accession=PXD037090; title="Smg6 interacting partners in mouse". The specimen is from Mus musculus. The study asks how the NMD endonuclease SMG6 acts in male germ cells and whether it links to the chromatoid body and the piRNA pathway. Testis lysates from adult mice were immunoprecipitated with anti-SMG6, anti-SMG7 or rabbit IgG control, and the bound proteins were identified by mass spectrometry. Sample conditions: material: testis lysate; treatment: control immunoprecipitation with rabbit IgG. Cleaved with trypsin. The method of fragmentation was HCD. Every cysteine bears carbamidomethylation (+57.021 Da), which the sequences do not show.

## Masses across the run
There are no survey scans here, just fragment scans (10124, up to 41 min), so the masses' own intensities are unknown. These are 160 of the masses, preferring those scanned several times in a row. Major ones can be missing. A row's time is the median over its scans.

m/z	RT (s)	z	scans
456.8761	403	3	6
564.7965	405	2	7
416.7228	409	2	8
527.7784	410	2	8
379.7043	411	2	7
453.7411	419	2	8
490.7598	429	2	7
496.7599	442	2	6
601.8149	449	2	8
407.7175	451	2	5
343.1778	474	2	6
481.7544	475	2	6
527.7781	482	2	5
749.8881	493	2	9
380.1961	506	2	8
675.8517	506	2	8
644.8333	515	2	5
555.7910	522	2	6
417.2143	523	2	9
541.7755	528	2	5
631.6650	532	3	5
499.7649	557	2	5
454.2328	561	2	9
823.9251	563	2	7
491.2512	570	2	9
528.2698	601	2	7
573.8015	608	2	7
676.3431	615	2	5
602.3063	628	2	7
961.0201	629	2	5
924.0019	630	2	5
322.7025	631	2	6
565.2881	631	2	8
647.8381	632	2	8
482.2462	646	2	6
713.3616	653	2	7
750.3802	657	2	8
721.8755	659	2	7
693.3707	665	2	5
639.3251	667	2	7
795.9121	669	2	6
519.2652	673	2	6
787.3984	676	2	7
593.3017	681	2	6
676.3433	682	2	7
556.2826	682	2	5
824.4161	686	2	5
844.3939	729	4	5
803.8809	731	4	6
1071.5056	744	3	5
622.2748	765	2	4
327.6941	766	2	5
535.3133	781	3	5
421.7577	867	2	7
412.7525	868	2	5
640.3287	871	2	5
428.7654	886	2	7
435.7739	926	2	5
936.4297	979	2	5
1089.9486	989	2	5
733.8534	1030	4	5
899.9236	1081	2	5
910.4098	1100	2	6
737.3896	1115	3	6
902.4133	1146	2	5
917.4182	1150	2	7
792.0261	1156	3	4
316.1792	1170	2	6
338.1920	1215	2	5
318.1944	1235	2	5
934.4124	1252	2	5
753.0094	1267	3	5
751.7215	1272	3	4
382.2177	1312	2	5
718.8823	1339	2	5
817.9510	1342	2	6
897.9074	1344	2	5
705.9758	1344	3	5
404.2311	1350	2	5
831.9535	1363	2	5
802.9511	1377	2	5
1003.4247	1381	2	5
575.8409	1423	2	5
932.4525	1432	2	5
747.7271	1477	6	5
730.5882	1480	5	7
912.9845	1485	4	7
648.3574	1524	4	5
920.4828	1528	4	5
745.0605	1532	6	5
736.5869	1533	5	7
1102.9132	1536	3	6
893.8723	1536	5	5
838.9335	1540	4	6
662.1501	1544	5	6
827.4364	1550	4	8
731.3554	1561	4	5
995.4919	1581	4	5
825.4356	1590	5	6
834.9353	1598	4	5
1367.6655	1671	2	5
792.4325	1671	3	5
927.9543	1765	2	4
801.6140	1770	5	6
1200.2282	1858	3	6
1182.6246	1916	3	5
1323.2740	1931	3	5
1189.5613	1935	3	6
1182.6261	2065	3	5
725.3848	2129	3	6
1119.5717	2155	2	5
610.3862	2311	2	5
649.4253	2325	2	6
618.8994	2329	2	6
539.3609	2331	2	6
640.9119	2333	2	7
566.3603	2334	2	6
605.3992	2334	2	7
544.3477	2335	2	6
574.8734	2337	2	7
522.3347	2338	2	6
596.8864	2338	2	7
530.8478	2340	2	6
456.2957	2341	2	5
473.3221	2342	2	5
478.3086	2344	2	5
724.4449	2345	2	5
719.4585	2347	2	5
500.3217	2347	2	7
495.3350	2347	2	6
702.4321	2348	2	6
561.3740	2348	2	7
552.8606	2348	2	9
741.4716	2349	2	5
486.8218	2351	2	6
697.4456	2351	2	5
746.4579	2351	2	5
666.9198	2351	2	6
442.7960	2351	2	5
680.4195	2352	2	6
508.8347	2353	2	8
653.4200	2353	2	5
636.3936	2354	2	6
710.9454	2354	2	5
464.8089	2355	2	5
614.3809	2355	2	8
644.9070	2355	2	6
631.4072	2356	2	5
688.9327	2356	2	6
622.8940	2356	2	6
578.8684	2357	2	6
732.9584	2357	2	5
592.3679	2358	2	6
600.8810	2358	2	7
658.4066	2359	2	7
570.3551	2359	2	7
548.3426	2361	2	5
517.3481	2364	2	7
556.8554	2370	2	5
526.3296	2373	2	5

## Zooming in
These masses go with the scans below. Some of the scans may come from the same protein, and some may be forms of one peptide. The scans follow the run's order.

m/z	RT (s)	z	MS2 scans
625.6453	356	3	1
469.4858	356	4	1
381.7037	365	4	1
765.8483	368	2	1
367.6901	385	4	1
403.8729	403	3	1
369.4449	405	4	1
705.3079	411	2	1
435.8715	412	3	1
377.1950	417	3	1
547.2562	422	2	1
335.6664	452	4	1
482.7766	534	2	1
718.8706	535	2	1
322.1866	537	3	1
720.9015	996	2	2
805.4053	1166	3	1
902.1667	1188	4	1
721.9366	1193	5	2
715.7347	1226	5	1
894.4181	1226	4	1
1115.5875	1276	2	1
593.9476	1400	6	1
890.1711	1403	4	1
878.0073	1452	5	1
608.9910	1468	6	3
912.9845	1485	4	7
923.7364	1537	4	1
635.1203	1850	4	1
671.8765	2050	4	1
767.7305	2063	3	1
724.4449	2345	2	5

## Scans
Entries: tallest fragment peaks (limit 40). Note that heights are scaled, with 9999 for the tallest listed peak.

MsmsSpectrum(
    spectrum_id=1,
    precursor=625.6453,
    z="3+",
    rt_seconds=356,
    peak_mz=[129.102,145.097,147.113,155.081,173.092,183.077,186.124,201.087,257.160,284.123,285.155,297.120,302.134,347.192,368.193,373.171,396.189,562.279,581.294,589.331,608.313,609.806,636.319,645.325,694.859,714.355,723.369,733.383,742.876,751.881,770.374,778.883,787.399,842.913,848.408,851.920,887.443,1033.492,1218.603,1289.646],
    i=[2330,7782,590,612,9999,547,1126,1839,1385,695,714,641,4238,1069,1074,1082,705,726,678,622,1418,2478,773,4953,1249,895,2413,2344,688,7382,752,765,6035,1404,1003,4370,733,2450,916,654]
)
Interpretation: TAEAGGVAGKGQDGSGGKAEK
Confidence in the match: high, 99%
Annotated peaks: 147.113 is y1 | 347.192 is y3 | 589.331 is y6 | 733.383 is y8 | 848.408 is y9 | 1033.492 is y11 | 581.294 is y12++ | 1218.603 is y13 | 609.806 is y13++ | 1289.646 is y14 | 645.325 is y14++ | 694.859 is y15++ | 723.369 is y16++ | 751.881 is y17++ | 787.399 is y18++ | 851.920 is y19++ | 887.443 is y20++ | 173.092 is b2 | 302.134 is b3 | 373.171 is b4 | 129.102 is y1-H2O | 636.319 is y14-H2O++ | 742.876 is y17-H2O++ | 778.883 is y18-NH3++ | 842.913 is y19-H2O++ | 155.081 is b2-H2O | 284.123 is b3-H2O | 145.097 is a2 | 183.077 is int(AE-H2O) | 186.124 is int(GK) | 201.087 is int(AE) | 257.160 is int(AGK) | 285.155 is int(AGGV)

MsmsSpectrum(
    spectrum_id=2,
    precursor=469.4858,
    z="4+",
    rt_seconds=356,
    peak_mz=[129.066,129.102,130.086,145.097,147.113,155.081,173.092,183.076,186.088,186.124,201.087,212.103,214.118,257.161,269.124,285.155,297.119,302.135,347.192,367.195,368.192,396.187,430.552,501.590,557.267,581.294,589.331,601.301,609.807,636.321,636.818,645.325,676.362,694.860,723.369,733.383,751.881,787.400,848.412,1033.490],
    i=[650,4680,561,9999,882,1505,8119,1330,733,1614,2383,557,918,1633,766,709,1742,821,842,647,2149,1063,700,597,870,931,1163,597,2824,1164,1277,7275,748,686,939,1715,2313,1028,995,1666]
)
The same neutral mass as scan 1, at another charge and at about the same time. Shared peaks include that scan's y11, y12++, y13++, y14++, y15++, y16++, y17++ and y18++.
Interpretation: TAEAGGVAGKGQDGSGGKAEK
Confidence in the match: high, 99%
Annotated peaks: 147.113 is y1 | 347.192 is y3 | 589.331 is y6 | 676.362 is y7 | 733.383 is y8 | 367.195 is y8++ | 848.412 is y9 | 1033.490 is y11 | 581.294 is y12++ | 609.807 is y13++ | 645.325 is y14++ | 430.552 is y14+++ | 694.860 is y15++ | 723.369 is y16++ | 751.881 is y17++ | 501.590 is y17+++ | 787.400 is y18++ | 173.092 is b2 | 302.135 is b3 | 129.102 is y1-H2O | 130.086 is y1-NH3 | 636.321 is y14-H2O++ | 636.818 is y14-NH3++ | 155.081 is b2-H2O | 145.097 is a2 | 129.066 is int(AG) | 183.076 is int(AE-H2O) | 186.088 is int(GQ) | 186.124 is int(GK) | 201.087 is int(AE) | 214.118 is int(GGV) | 257.161 is int(AGK) | 285.155 is int(AGGV)

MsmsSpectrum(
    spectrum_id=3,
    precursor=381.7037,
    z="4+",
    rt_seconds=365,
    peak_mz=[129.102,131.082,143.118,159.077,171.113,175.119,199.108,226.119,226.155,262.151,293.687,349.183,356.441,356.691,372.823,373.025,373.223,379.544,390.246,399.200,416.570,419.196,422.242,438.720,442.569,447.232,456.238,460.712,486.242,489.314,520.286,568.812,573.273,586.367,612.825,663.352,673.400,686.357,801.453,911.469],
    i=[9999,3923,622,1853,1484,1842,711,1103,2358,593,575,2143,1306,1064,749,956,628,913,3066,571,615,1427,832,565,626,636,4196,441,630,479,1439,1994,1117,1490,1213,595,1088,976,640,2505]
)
Interpretation: TPTGQTHQSPVSKR
Confidence in the match: high, 99%
Annotated peaks: 175.119 is y1 | 390.246 is y3 | 489.314 is y4 | 586.367 is y5 | 293.687 is y5++ | 673.400 is y6 | 801.453 is y7 | 520.286 is y9++ | 612.825 is y11++ | 663.352 is y12++ | 442.569 is y12+++ | 356.441 is y13++++ | 199.108 is b2 | 373.223 is y3-NH3 | 460.712 is b9-H2O++ | 171.113 is a2 | 356.691 is y13++++ isotope
Probably mixed in: SAVKPKPQLSHSSR (4+, m/z 381.22): 159.077 is b2 | 262.151 is y2 | 349.183 is y3 | 486.242 is y4 | 573.273 is y5 | 686.357 is y6 | 911.469 is y8

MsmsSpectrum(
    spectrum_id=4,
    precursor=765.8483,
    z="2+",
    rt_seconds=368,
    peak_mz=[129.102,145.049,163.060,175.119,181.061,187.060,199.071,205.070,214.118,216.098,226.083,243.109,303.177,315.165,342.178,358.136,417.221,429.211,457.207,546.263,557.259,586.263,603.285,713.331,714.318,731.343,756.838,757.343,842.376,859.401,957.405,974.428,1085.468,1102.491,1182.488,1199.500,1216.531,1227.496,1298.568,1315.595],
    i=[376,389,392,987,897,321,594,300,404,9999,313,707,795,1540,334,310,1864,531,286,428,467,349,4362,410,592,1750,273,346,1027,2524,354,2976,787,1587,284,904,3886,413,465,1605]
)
Interpretation: SQVNQDQQGENQR
Confidence in the match: high, 99%
Annotated peaks: 175.119 is y1 | 303.177 is y2 | 417.221 is y3 | 546.263 is y4 | 603.285 is y5 | 731.343 is y6 | 859.401 is y7 | 974.428 is y8 | 1102.491 is y9 | 1216.531 is y10 | 1315.595 is y11 | 216.098 is b2 | 315.165 is b3 | 429.211 is b4 | 586.263 is y5-NH3 | 713.331 is y6-H2O | 714.318 is y6-NH3 | 842.376 is y7-NH3 | 957.405 is y8-NH3 | 1085.468 is y9-NH3 | 1199.500 is y10-NH3 | 1298.568 is y11-NH3 | 199.071 is b2-NH3 | 756.838 is p-H2O++ | 214.118 is int(VN) | 243.109 is int(NQ) | 342.178 is int(QVN) | 358.136 is int(NQD) | 457.207 is int(VNQD) | 757.343 is p-H2O++ isotope

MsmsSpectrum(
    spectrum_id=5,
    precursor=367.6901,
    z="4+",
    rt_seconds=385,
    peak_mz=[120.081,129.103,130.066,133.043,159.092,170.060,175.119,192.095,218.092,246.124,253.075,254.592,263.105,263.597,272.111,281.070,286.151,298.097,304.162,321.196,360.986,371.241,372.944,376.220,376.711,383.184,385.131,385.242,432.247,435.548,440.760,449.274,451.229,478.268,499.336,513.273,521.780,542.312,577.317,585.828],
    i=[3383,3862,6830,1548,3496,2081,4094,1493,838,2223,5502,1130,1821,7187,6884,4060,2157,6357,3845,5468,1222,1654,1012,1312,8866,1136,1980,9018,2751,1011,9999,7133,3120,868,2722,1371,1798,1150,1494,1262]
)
Interpretation: CHSWQNRPVRK
Confidence in the match: high, 99%
Annotated peaks: 499.336 is y4 | 385.242 is y6++ | 449.274 is y7++ | 542.312 is y8++ | 585.828 is y9++ | 298.097 is b2 | 385.131 is b3 | 129.103 is y1-H2O | 440.760 is y7-NH3++ | 577.317 is y9-NH3++ | 133.043 is a1 | 159.092 is W immonium

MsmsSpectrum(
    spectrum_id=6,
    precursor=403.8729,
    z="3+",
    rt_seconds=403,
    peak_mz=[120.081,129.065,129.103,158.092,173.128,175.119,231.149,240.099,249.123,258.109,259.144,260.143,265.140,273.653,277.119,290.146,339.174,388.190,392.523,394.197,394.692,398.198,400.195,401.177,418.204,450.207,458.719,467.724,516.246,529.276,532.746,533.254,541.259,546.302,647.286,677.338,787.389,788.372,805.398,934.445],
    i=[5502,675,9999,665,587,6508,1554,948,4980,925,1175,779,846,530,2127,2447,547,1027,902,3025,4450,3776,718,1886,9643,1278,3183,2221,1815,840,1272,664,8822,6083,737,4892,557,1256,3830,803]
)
Interpretation: KFEQMKQDR
Confidence in the match: high, 99%
Annotated peaks: 175.119 is y1 | 290.146 is y2 | 418.204 is y3 | 546.302 is y4 | 273.653 is y4++ | 677.338 is y5 | 339.174 is y5++ | 805.398 is y6 | 934.445 is y7 | 467.724 is y7++ | 541.259 is y8++ | 158.092 is y1-NH3 | 400.195 is y3-H2O | 401.177 is y3-NH3 | 529.276 is y4-NH3 | 265.140 is y4-NH3++ | 787.389 is y6-H2O | 788.372 is y6-NH3 | 394.197 is y6-H2O++ | 394.692 is y6-NH3++ | 458.719 is y7-H2O++ | 532.746 is y8-NH3++ | 259.144 is b2-NH3 | 388.190 is b3-NH3 | 516.246 is b4-NH3 | 647.286 is b5-NH3 | 398.198 is p-NH3+++ | 240.099 is int(EQ-H2O) | 249.123 is int(FE-CO) | 258.109 is int(EQ) | 260.143 is int(MK) | 277.119 is int(FE) | 120.081 is F immonium

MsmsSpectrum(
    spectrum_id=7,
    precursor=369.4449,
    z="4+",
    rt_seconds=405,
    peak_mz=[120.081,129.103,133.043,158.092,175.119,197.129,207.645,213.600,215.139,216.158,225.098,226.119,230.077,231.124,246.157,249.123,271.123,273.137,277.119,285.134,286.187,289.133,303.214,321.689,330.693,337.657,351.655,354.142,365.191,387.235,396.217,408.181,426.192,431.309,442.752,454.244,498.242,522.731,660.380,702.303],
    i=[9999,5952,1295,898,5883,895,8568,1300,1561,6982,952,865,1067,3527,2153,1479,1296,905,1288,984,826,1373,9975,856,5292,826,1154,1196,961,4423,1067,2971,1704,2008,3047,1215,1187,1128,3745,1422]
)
Interpretation: HSEPVQGLKHDAR picked at isotope +1
Confidence in the match: medium, 70%
Annotated peaks: 175.119 is y1 | 246.157 is y2 | 498.242 is y4 | 225.098 is b2 | 354.142 is b3 | 158.092 is y1-NH3 | 454.244 is y8-NH3++

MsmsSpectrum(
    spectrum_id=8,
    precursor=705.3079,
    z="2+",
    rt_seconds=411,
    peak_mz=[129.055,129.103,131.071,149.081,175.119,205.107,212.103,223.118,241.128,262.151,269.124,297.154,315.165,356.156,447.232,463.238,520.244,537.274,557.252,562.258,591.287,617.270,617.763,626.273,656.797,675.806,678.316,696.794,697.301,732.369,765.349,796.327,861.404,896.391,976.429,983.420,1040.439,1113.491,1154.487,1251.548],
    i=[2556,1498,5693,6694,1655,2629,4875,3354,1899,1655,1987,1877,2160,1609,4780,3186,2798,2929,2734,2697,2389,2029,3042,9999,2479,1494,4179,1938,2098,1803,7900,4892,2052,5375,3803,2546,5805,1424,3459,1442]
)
Interpretation: ASPNGSMSSAGNSSR
Confidence in the match: high, 99%
Annotated peaks: 175.119 is y1 | 262.151 is y2 | 520.244 is y5 | 591.287 is y6 | 678.316 is y7 | 765.349 is y8 | 896.391 is y9 | 983.420 is y10 | 1040.439 is y11 | 1154.487 is y12 | 1251.548 is y13 | 626.273 is y13++ | 617.270 is y13-H2O++ | 617.763 is y13-NH3++ | 696.794 is p-NH3++ | 212.103 is int(PN) | 269.124 is int(PNG) | 356.156 is int(SPNG) | 697.301 is p-NH3++ isotope

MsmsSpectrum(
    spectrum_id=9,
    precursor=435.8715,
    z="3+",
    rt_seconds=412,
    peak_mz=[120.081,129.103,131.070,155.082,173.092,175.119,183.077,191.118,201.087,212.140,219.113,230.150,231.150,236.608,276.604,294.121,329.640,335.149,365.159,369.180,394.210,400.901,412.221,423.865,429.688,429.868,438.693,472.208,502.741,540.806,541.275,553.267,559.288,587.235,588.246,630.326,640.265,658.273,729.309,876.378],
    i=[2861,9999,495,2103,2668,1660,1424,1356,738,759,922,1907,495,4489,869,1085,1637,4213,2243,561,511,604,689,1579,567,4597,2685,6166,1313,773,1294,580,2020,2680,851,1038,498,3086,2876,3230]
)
Interpretation: EATKFAADHCR
Confidence in the match: high, 99%
Annotated peaks: 175.119 is y1 | 335.149 is y2 | 472.208 is y3 | 236.608 is y3++ | 587.235 is y4 | 294.121 is y4++ | 658.273 is y5 | 329.640 is y5++ | 729.309 is y6 | 365.159 is y6++ | 876.378 is y7 | 438.693 is y7++ | 502.741 is y8++ | 553.267 is y9++ | 369.180 is y9+++ | 201.087 is b2 | 640.265 is y5-H2O | 429.688 is y7-H2O++ | 183.077 is b2-H2O | 412.221 is b4-H2O | 559.288 is b5-H2O | 630.326 is b6-H2O | 173.092 is a2 | 429.868 is p-H2O+++ | 191.118 is int(FA-CO) | 212.140 is int(TK-H2O) | 219.113 is int(FA) | 230.150 is int(TK) | 120.081 is F immonium

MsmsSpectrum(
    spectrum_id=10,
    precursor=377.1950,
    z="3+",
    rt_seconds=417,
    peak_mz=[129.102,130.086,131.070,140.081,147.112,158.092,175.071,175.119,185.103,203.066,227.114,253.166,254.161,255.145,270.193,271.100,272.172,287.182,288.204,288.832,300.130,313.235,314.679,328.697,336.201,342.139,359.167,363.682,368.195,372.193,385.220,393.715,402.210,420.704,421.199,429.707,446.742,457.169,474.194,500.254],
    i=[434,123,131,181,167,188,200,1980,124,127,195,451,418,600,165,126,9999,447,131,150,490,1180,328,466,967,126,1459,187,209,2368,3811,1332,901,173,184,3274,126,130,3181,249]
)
Interpretation: DSRDIRDPR
Confidence in the match: high, 99%
Annotated peaks: 175.119 is y1 | 272.172 is y2 | 328.697 is y5++ | 203.066 is b2 | 359.167 is b3 | 474.194 is b4 | 372.193 is b6++ | 429.707 is b7++ | 158.092 is y1-NH3 | 254.161 is y2-H2O | 255.145 is y2-NH3 | 342.139 is b3-NH3 | 457.169 is b4-NH3 | 363.682 is b6-NH3++ | 420.704 is b7-H2O++ | 175.071 is a2 | 270.193 is int(IR) | 385.220 is int(RDI)

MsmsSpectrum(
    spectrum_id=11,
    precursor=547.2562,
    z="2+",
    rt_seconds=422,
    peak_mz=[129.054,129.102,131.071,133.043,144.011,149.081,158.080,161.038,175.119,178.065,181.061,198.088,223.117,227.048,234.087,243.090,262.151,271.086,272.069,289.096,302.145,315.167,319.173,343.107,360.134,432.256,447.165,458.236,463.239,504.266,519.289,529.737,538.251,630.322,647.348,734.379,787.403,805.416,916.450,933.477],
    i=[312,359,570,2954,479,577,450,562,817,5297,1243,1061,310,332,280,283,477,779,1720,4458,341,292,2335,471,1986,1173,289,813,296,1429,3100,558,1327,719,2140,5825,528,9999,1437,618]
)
Interpretation: CQADSFIPR
Confidence in the match: very low, 25%
Annotated peaks: 175.119 is y1 | 734.379 is y6 | 805.416 is y7 | 933.477 is y8 | 289.096 is b2 | 360.134 is b3 | 787.403 is y7-H2O | 916.450 is y8-NH3 | 458.236 is y8-H2O++ | 271.086 is b2-H2O | 272.069 is b2-NH3 | 343.107 is b3-NH3 | 133.043 is a1 | 538.251 is p-H2O++

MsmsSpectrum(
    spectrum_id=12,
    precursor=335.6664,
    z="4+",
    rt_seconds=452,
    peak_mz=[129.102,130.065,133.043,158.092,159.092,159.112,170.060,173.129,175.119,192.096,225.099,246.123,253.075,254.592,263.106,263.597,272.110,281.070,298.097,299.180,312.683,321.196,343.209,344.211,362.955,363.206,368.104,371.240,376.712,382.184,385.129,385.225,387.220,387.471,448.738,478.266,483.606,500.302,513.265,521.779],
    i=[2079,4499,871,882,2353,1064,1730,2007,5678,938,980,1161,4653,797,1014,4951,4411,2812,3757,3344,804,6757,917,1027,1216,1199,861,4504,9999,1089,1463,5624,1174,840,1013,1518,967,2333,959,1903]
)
Against scan 5, this peptide measures about 128.09 Da lighter. Shared peaks include that scan's b2 and b3. Moved by the same mass, divided by the ion's charge: scan 5's y4 to 371.240 (y3 here), y6++ to 321.196 (y5++ here), y7++ to 385.225 (y6++ here), y8++ to 478.266 (y7++ here), y9++ to 521.779 (y8++ here).
Interpretation: CHSWQNRPVR
Confidence in the match: high, 99%
Annotated peaks: 175.119 is y1 | 371.240 is y3 | 321.196 is y5++ | 385.225 is y6++ | 478.266 is y7++ | 521.779 is y8++ | 298.097 is b2 | 385.129 is b3 | 158.092 is y1-NH3 | 312.683 is y5-NH3++ | 376.712 is y6-NH3++ | 513.265 is y8-NH3++ | 133.043 is a1 | 225.099 is int(HS) | 159.092 is W immonium

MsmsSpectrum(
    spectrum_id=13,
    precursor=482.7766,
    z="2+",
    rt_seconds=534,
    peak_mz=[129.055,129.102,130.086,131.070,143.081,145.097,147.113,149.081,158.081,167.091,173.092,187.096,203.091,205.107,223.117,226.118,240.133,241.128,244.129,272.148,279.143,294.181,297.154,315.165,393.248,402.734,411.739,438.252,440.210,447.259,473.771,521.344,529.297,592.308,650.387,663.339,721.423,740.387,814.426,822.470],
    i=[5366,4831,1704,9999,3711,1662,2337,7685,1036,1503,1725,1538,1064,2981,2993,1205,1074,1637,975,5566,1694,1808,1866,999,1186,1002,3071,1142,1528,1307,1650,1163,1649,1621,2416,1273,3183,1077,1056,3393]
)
Interpretation: KDIFKADK
Confidence in the match: medium, 80%
Annotated peaks: 147.113 is y1 | 721.423 is y6 | 244.129 is b2 | 129.102 is y1-H2O | 130.086 is y1-NH3 | 315.165 is y3-H2O | 226.118 is b2-H2O | 473.771 is p-H2O++

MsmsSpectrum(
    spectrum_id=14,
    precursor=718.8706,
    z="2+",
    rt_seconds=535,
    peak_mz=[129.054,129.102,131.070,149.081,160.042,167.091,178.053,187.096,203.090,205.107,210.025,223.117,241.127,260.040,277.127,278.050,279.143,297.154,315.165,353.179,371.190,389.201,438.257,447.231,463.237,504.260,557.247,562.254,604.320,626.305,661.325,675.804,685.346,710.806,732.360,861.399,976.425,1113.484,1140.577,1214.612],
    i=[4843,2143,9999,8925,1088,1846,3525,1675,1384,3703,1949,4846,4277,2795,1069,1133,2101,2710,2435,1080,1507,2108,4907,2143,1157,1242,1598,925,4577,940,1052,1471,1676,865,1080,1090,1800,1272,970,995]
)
Interpretation: unidentified

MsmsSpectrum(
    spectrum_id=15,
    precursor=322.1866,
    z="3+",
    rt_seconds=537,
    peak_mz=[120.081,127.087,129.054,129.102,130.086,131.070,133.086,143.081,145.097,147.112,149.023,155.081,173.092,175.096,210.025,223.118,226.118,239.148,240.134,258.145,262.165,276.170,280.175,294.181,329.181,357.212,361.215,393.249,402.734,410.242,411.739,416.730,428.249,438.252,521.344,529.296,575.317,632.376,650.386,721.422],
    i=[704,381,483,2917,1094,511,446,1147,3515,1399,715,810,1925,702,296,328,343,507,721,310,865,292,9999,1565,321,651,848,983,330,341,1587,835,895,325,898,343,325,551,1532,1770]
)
Interpretation: KDIFKADK
Confidence in the match: fairly high, 95%
Annotated peaks: 147.112 is y1 | 721.422 is y6 | 361.215 is y6++ | 357.212 is b3 | 632.376 is b5 | 129.102 is y1-H2O | 130.086 is y1-NH3 | 226.118 is b2-H2O | 120.081 is F immonium

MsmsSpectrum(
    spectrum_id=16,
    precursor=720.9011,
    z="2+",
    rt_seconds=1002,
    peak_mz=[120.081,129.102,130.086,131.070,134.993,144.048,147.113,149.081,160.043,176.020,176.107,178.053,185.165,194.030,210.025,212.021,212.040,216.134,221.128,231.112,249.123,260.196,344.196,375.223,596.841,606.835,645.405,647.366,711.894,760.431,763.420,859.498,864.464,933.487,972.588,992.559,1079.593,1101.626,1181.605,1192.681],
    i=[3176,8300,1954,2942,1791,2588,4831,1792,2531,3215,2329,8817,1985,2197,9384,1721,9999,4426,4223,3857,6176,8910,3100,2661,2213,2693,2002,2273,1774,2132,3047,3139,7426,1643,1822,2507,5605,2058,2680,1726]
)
Interpretation: FTISKTSTTVDLK
Confidence in the match: high, 99%
Annotated peaks: 147.113 is y1 | 260.196 is y2 | 375.223 is y3 | 763.420 is y7 | 864.464 is y8 | 992.559 is y9 | 1079.593 is y10 | 1192.681 is y11 | 596.841 is y11++ | 647.366 is y12++ | 249.123 is b2 | 1181.605 is b11 | 129.102 is y1-H2O | 130.086 is y1-NH3 | 231.112 is b2-H2O | 344.196 is b3-H2O | 221.128 is a2 | 711.894 is p-H2O++ | 216.134 is int(SK) | 120.081 is F immonium

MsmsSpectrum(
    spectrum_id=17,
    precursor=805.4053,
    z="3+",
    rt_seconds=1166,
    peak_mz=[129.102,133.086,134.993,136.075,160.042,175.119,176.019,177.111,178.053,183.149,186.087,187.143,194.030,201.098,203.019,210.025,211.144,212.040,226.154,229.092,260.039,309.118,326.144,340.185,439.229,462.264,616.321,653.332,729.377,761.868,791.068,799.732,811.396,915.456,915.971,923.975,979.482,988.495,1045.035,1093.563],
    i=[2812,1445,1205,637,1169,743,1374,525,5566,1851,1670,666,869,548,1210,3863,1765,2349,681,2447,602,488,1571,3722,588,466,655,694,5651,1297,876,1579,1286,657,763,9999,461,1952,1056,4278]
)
Interpretation: (carb)-GQPLEPKVYTMGPPREELSSR
Confidence in the match: low, 40%
Annotated peaks: 175.119 is y1 | 462.264 is y4 | 761.868 is y13++ | 811.396 is y14++ | 923.975 is y16++ | 988.495 is y17++ | 1045.035 is y18++ | 1093.563 is y19++ | 729.377 is y19+++ | 229.092 is b2 | 326.144 is b3 | 439.229 is b4 | 915.456 is y16-NH3++ | 979.482 is y17-H2O++ | 309.118 is b3-NH3 | 201.098 is a2 | 799.732 is p-NH3+++ | 183.149 is int(PL-CO) | 211.144 is int(PL) | 226.154 is int(PK) | 340.185 is int(PLE) | 136.075 is Y immonium

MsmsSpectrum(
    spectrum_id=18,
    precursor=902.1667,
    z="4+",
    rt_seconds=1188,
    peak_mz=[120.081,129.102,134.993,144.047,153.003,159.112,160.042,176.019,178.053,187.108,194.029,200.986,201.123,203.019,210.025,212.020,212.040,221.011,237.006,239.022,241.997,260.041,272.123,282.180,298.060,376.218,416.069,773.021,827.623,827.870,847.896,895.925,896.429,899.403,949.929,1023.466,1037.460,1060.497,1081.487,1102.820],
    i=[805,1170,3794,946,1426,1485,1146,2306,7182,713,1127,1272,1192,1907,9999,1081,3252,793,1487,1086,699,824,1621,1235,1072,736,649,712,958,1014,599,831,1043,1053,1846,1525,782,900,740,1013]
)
Interpretation: LSVPTSEW(diox)QRGDVFTCSVM(ox)HEALHNHYTQK
Confidence in the match: very low, 30%
Annotated peaks: 376.218 is y3 | 1102.820 is y27+++ | 201.123 is b2 | 1060.497 is b9 | 129.102 is y1-H2O | 282.180 is b3-H2O | 120.081 is F immonium

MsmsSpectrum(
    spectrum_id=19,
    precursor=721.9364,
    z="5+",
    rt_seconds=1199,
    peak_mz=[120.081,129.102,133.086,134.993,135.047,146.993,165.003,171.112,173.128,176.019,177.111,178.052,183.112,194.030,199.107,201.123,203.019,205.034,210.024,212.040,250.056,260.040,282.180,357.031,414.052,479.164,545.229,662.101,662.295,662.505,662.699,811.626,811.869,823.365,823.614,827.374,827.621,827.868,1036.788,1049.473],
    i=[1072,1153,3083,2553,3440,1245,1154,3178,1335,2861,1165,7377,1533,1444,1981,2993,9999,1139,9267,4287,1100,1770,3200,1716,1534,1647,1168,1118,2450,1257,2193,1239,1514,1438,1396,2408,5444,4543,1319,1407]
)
Interpretation: LSVPTSEW(diox)QRGDVFTCSVM(ox)HEALHNHYTQK
Confidence in the match: very low, 25%
Annotated peaks: 1036.788 is y25+++ | 662.101 is y27^5 | 201.123 is b2 | 129.102 is y1-H2O | 183.112 is b2-H2O | 282.180 is b3-H2O | 173.128 is a2 | 120.081 is F immonium

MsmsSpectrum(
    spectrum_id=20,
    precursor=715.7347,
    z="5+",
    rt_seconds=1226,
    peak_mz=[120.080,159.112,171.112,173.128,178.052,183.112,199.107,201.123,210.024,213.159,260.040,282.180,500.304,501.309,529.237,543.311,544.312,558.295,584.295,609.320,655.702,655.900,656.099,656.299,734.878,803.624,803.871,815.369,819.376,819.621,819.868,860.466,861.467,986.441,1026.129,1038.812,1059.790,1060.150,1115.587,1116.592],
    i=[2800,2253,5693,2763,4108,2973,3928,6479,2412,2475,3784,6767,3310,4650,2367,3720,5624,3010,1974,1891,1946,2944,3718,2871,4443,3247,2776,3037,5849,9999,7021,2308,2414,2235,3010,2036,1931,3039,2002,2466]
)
Interpretation: LSVPTSEWQRGDVFTCSVM(ox)HEALHNHYTQK picked at isotope +1
Confidence in the match: very low, 30%
Alternative assignments: LSVPTSEWQ(deam)RGDVFTCSVM(ox)HEALHNHYTQK - very low, 20%
The extra dalton could be deamidation or an isotope peak.
Annotated peaks for the leading candidate: 986.441 is y16++ | 1026.129 is y25+++ | 655.702 is y27^5 | 201.123 is b2 | 803.871 is y13-NH3++ | 183.112 is b2-H2O | 282.180 is b3-H2O | 584.295 is b10-NH3++ | 173.128 is a2 | 120.080 is F immonium | 655.900 is y27^5 isotope | 656.099 is y27^5 2nd isotope | 656.299 is y27^5 3rd isotope

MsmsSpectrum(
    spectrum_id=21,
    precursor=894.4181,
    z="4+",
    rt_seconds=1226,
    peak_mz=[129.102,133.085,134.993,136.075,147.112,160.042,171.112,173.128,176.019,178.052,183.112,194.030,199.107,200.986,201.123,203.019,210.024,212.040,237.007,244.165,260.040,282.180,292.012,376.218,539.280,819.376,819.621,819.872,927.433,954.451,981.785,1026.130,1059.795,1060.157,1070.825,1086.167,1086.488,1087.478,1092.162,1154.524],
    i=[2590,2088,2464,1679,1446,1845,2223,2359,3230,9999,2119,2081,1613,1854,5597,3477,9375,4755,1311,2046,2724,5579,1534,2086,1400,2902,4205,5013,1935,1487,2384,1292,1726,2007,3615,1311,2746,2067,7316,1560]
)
Interpretation: LSVPTSEWQRGDVFTCSVM(ox)HEALHNHYTQK picked at isotope +1
Confidence in the match: medium, 70%
Alternative assignments: LSVPTSEWQ(deam)RGDVFTCSVM(ox)HEALHNHYTQK - very low, 10%
The extra dalton could be deamidation or an isotope peak.
Annotated peaks for the leading candidate: 147.112 is y1 | 376.218 is y3 | 539.280 is y4 | 927.433 is y7 | 1026.130 is y25+++ | 1092.162 is y27+++ | 819.376 is y27++++ | 201.123 is b2 | 129.102 is y1-H2O | 183.112 is b2-H2O | 282.180 is b3-H2O | 173.128 is a2 | 136.075 is Y immonium | 819.621 is y27++++ isotope | 819.872 is y27++++ 2nd isotope

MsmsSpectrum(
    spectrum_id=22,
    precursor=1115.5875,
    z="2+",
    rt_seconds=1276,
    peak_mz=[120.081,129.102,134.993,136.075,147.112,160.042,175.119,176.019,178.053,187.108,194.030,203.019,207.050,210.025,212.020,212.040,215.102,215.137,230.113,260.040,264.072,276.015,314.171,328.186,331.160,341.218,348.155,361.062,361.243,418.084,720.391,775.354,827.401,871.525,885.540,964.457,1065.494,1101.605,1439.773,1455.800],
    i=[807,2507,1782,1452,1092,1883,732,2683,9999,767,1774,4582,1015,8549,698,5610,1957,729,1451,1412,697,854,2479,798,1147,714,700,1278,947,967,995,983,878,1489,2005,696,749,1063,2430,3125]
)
Interpretation: DVVMTQTPASVSE(me)PVGGTVTIK
Confidence in the match: very low, 35%
Annotated peaks: 147.112 is y1 | 361.243 is y3 | 871.525 is y9 | 1101.605 is y11 | 1455.800 is y15 | 215.102 is b2 | 314.171 is b3 | 775.354 is b7 | 129.102 is y1-H2O | 187.108 is a2

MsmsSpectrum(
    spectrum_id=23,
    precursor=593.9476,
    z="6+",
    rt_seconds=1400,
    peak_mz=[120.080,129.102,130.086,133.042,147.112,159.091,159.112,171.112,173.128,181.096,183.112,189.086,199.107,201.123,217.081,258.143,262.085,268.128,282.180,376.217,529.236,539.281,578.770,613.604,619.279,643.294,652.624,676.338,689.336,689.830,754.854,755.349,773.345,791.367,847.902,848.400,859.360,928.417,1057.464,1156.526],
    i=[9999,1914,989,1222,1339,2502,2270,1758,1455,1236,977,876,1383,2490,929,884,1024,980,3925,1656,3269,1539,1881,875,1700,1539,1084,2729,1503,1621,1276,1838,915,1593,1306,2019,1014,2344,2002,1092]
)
Interpretation: LSVPTSEWQRGDVFTCSVMHEALHN(deam)HYTQK
Confidence in the match: fairly high, 85%
Annotated peaks: 147.112 is y1 | 376.217 is y3 | 539.281 is y4 | 676.338 is y5 | 791.367 is y6 | 928.417 is y7 | 689.830 is y11++ | 755.349 is y12++ | 848.400 is y14++ | 619.279 is y15+++ | 773.345 is y19+++ | 201.123 is b2 | 129.102 is y1-H2O | 130.086 is y1-NH3 | 258.143 is y2-NH3 | 183.112 is b2-H2O | 282.180 is b3-H2O | 173.128 is a2 | 171.112 is int(PT-CO) | 181.096 is int(PT-H2O) | 189.086 is int(TS) | 199.107 is int(PT) | 217.081 is int(SE) | 262.085 is int(TC) | 120.080 is F immonium | 133.042 is C(cam) immonium | 159.091 is W immonium

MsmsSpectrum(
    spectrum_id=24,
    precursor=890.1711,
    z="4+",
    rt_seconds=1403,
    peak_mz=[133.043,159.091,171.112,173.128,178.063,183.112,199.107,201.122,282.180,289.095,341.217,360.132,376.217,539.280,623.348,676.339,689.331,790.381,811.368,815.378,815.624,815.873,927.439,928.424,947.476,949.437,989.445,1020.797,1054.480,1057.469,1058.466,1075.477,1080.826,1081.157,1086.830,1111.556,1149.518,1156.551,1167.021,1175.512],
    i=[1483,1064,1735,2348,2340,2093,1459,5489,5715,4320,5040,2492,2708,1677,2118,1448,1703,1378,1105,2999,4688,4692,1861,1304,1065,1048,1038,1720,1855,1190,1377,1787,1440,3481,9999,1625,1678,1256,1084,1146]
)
Compared with scan 23, the neutral mass is about 0.99 Da lighter. Recurring here: that scan's b2, y3, y4 and y5. Moved by the same mass, divided by the ion's charge: that scan's y6 to 790.381, y7 to 927.439, y11++ to 689.331.
Interpretation: LSVPTSEWQRGDVFTCSVMHEALHNHYTQK
Confidence in the match: fairly high, 90%
Annotated peaks: 376.217 is y3 | 539.280 is y4 | 676.339 is y5 | 790.381 is y6 | 927.439 is y7 | 1111.556 is y9 | 689.331 is y11++ | 1020.797 is y25+++ | 1054.480 is y26+++ | 1086.830 is y27+++ | 815.378 is y27++++ | 201.122 is b2 | 183.112 is b2-H2O | 282.180 is b3-H2O | 173.128 is a2 | 171.112 is int(PT-CO) | 199.107 is int(PT) | 133.043 is C(cam) immonium | 159.091 is W immonium | 815.624 is y27++++ isotope | 815.873 is y27++++ 2nd isotope

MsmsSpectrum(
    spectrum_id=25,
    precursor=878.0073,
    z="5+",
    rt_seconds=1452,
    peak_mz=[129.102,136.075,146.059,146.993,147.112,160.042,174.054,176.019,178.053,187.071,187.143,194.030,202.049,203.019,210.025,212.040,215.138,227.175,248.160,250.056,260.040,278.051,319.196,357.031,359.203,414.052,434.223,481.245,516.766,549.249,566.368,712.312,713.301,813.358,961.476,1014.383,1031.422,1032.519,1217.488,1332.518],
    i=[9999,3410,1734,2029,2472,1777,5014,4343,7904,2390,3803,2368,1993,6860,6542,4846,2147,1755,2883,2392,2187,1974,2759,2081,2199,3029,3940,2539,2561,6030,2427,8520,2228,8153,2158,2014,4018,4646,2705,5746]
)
Interpretation: not identified

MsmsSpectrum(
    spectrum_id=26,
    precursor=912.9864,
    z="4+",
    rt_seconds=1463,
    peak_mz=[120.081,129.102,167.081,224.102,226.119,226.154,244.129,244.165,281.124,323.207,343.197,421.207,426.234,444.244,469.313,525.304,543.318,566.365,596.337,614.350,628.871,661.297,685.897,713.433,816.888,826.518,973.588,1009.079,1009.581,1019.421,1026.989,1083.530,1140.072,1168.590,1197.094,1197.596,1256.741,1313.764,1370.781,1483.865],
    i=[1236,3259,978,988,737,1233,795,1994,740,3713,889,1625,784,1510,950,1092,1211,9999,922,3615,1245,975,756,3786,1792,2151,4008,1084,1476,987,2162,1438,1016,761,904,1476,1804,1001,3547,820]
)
Interpretation: VDKTVAPSTCSKPTCPPPELLGGPSVFIFPPKPK
Confidence in the match: fairly high, 90%
Annotated peaks: 244.165 is y2 | 469.313 is y4 | 566.365 is y5 | 713.433 is y6 | 826.518 is y7 | 973.588 is y8 | 1256.741 is y11 | 628.871 is y11++ | 1313.764 is y12 | 1370.781 is y13 | 685.897 is y13++ | 1483.865 is y14 | 1009.079 is y19++ | 343.197 is b3 | 444.244 is b4 | 543.318 is b5 | 614.350 is b6 | 816.888 is b15++ | 1026.989 is b19++ | 1083.530 is b20++ | 1140.072 is b21++ | 1168.590 is b22++ | 1197.094 is b23++ | 129.102 is y1-H2O | 226.154 is y2-H2O | 426.234 is b4-H2O | 525.304 is b5-H2O | 596.337 is b6-H2O | 244.129 is int(DK) | 323.207 is int(PPK) | 421.207 is int(PPPE) | 661.297 is int(PSTCSK) | 120.081 is F immonium | 1009.581 is y19++ isotope | 1197.596 is b23++ isotope

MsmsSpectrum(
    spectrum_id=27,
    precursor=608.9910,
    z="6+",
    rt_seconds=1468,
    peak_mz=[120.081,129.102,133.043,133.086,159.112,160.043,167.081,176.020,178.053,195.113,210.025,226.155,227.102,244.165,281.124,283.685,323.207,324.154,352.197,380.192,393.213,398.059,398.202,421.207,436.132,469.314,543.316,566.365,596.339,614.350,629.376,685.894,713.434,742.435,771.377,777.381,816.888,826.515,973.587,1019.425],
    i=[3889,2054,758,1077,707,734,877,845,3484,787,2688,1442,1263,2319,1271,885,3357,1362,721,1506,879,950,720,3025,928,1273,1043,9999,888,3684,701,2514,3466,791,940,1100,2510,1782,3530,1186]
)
Same neutral mass as scan 26, at another charge and at about the same time. The peaks in common include scan 26's b15++, y2, y4, y5, y6, y7, y8 and y13++.
Interpretation: VDKTVAPSTCSKPTCPPPELLGGPSVFIFPPKPK
Confidence in the match: fairly high, 90%
Annotated peaks: 244.165 is y2 | 469.314 is y4 | 566.365 is y5 | 283.685 is y5++ | 713.434 is y6 | 826.515 is y7 | 973.587 is y8 | 685.894 is y13++ | 742.435 is y14++ | 543.316 is b5 | 614.350 is b6 | 816.888 is b15++ | 129.102 is y1-H2O | 226.155 is y2-H2O | 596.339 is b6-H2O | 195.113 is int(PP) | 227.102 is int(PE) | 323.207 is int(PPK) | 324.154 is int(PPE) | 421.207 is int(PPPE) | 120.081 is F immonium | 133.043 is C(cam) immonium

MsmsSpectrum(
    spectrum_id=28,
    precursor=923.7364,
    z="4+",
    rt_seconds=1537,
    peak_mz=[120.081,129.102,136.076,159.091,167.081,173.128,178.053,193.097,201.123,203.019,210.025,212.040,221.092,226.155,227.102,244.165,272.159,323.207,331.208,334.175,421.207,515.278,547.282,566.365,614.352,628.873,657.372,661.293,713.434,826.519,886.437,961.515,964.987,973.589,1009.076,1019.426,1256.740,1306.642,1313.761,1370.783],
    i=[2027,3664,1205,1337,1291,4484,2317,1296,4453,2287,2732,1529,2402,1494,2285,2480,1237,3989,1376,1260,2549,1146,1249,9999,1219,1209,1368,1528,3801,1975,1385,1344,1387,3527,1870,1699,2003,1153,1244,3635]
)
Interpretation: none found

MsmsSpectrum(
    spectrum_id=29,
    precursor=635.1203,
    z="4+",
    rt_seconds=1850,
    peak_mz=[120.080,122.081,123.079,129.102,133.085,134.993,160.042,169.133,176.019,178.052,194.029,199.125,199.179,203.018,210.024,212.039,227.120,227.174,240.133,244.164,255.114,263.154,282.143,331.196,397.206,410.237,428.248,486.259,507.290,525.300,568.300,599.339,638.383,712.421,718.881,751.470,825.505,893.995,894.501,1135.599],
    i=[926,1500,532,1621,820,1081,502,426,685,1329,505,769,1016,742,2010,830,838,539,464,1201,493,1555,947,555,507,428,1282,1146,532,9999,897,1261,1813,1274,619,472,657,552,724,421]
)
Interpretation: ILKEDILSFLEKQTGAILPPSPK
Confidence in the match: fairly high, 90%
Annotated peaks: 244.164 is y2 | 331.196 is y3 | 428.248 is y4 | 525.300 is y5 | 263.154 is y5++ | 638.383 is y6 | 751.470 is y7 | 227.174 is b2 | 599.339 is b5 | 712.421 is b6 | 825.505 is b7 | 893.995 is b16++ | 129.102 is y1-H2O | 410.237 is y4-H2O | 507.290 is y5-H2O | 169.133 is b3-H2O++ | 199.179 is a2 | 282.143 is int(PPS) | 120.080 is F immonium | 894.501 is b16++ isotope

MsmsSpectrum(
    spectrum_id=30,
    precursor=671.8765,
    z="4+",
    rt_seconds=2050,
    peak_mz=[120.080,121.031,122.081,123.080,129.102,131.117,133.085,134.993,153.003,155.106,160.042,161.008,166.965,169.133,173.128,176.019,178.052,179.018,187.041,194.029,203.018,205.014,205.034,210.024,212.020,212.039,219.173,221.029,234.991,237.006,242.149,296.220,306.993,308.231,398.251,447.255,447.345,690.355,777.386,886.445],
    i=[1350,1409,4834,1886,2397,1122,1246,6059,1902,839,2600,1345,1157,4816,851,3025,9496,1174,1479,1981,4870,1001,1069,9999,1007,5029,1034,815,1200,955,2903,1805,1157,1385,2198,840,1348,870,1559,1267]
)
Interpretation: LQLLGFLKPELLGSEFTHLEFPR
Confidence in the match: low, 60%
Annotated peaks: 886.445 is y15++ | 242.149 is b2 | 120.080 is F immonium

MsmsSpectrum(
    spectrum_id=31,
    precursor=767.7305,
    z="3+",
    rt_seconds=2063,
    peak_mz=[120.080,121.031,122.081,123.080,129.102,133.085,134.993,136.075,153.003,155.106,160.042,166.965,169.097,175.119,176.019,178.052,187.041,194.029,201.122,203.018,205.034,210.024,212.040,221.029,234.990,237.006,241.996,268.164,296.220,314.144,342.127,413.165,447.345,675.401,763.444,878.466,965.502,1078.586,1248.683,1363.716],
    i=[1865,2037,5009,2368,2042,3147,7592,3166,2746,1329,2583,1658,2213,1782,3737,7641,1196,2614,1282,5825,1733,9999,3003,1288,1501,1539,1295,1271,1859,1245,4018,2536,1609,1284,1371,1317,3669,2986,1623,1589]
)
Interpretation: (ac)-SDPAVNAQLDGIISDFEALKR
Confidence in the match: fairly high, 90%
Annotated peaks: 175.119 is y1 | 763.444 is y6 | 878.466 is y7 | 965.502 is y8 | 1078.586 is y9 | 1248.683 is y11 | 1363.716 is y12 | 342.127 is b3 | 413.165 is b4 | 268.164 is int(PAV) | 314.144 is int(NAQ) | 120.080 is F immonium

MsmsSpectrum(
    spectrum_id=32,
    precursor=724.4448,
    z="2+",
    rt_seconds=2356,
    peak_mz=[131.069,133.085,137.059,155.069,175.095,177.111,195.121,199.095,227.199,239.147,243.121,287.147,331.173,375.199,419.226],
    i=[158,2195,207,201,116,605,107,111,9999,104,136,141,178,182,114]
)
Interpretation: unidentified

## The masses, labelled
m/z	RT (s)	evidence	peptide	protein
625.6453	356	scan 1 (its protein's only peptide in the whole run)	TAEAGGVAGKGQDGSGGKAEK	Parp1 (rests on one peptide)
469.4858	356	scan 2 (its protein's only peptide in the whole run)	TAEAGGVAGKGQDGSGGKAEK	Parp1 (rests on one peptide)
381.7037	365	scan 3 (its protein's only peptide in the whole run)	TPTGQTHQSPVSKR	Dynlt2 (rests on one peptide)
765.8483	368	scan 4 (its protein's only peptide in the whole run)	SQVNQDQQGENQR	Caprin2 (rests on one peptide)
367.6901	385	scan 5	CHSWQNRPVRK	Fcgr4
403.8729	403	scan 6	KFEQMKQDR	Pabpc1
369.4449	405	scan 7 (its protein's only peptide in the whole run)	HSEPVQGLKHDAR picked at isotope +1 (uncertain)	Tsc22d4, if the peptide is right (rests on one peptide)
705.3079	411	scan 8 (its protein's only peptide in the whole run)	ASPNGSMSSAGNSSR	Btbd10 (rests on one peptide)
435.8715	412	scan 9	EATKFAADHCR	Pdha2
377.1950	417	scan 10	DSRDIRDPR	Ncoa5
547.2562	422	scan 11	CQADSFIPR (only a guess)	-
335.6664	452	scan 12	CHSWQNRPVR	Fcgr4
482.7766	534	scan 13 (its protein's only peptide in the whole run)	KDIFKADK (uncertain)	Igf2r, if the peptide is right (rests on one peptide)
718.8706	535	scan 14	unassigned	-
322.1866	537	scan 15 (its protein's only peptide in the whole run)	KDIFKADK	Igf2r (rests on one peptide)
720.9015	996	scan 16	FTISKTSTTVDLK	-
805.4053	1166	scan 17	(carb)-GQPLEPKVYTMGPPREELSSR (only a guess)	-
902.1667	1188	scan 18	LSVPTSEW(diox)QRGDVFTCSVM(ox)HEALHNHYTQK (only a guess)	-
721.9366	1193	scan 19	LSVPTSEW(diox)QRGDVFTCSVM(ox)HEALHNHYTQK (only a guess)	-
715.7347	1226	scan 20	LSVPTSEWQRGDVFTCSVM(ox)HEALHNHYTQK picked at isotope +1 (only a guess)	-
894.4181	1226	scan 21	LSVPTSEWQRGDVFTCSVM(ox)HEALHNHYTQK picked at isotope +1 (uncertain)	-
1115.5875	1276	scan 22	DVVMTQTPASVSE(me)PVGGTVTIK (only a guess)	-
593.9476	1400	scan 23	LSVPTSEWQRGDVFTCSVMHEALHN(deam)HYTQK	-
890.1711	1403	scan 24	LSVPTSEWQRGDVFTCSVMHEALHNHYTQK	-
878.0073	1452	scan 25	unassigned	-
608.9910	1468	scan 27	VDKTVAPSTCSKPTCPPPELLGGPSVFIFPPKPK	-
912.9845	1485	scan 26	VDKTVAPSTCSKPTCPPPELLGGPSVFIFPPKPK	-
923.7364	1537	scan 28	unassigned	-
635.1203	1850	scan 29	ILKEDILSFLEKQTGAILPPSPK	Dbt
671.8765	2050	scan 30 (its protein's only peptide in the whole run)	LQLLGFLKPELLGSEFTHLEFPR (uncertain)	Ppm1j, if the peptide is right (rests on one peptide)
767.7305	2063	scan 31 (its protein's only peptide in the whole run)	(ac)-SDPAVNAQLDGIISDFEALKR	Septin9 (rests on one peptide)
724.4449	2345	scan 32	probably a PEG-type polymer or detergent, in a series with steps of C2H4O	-

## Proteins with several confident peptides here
- Scans 5 and 12: 2 peptides of Low affinity immunoglobulin gamma Fc region receptor III-A (Fcgr4, A0A0B4J1G0). These scans cover residues 127-137 of its 249 residues.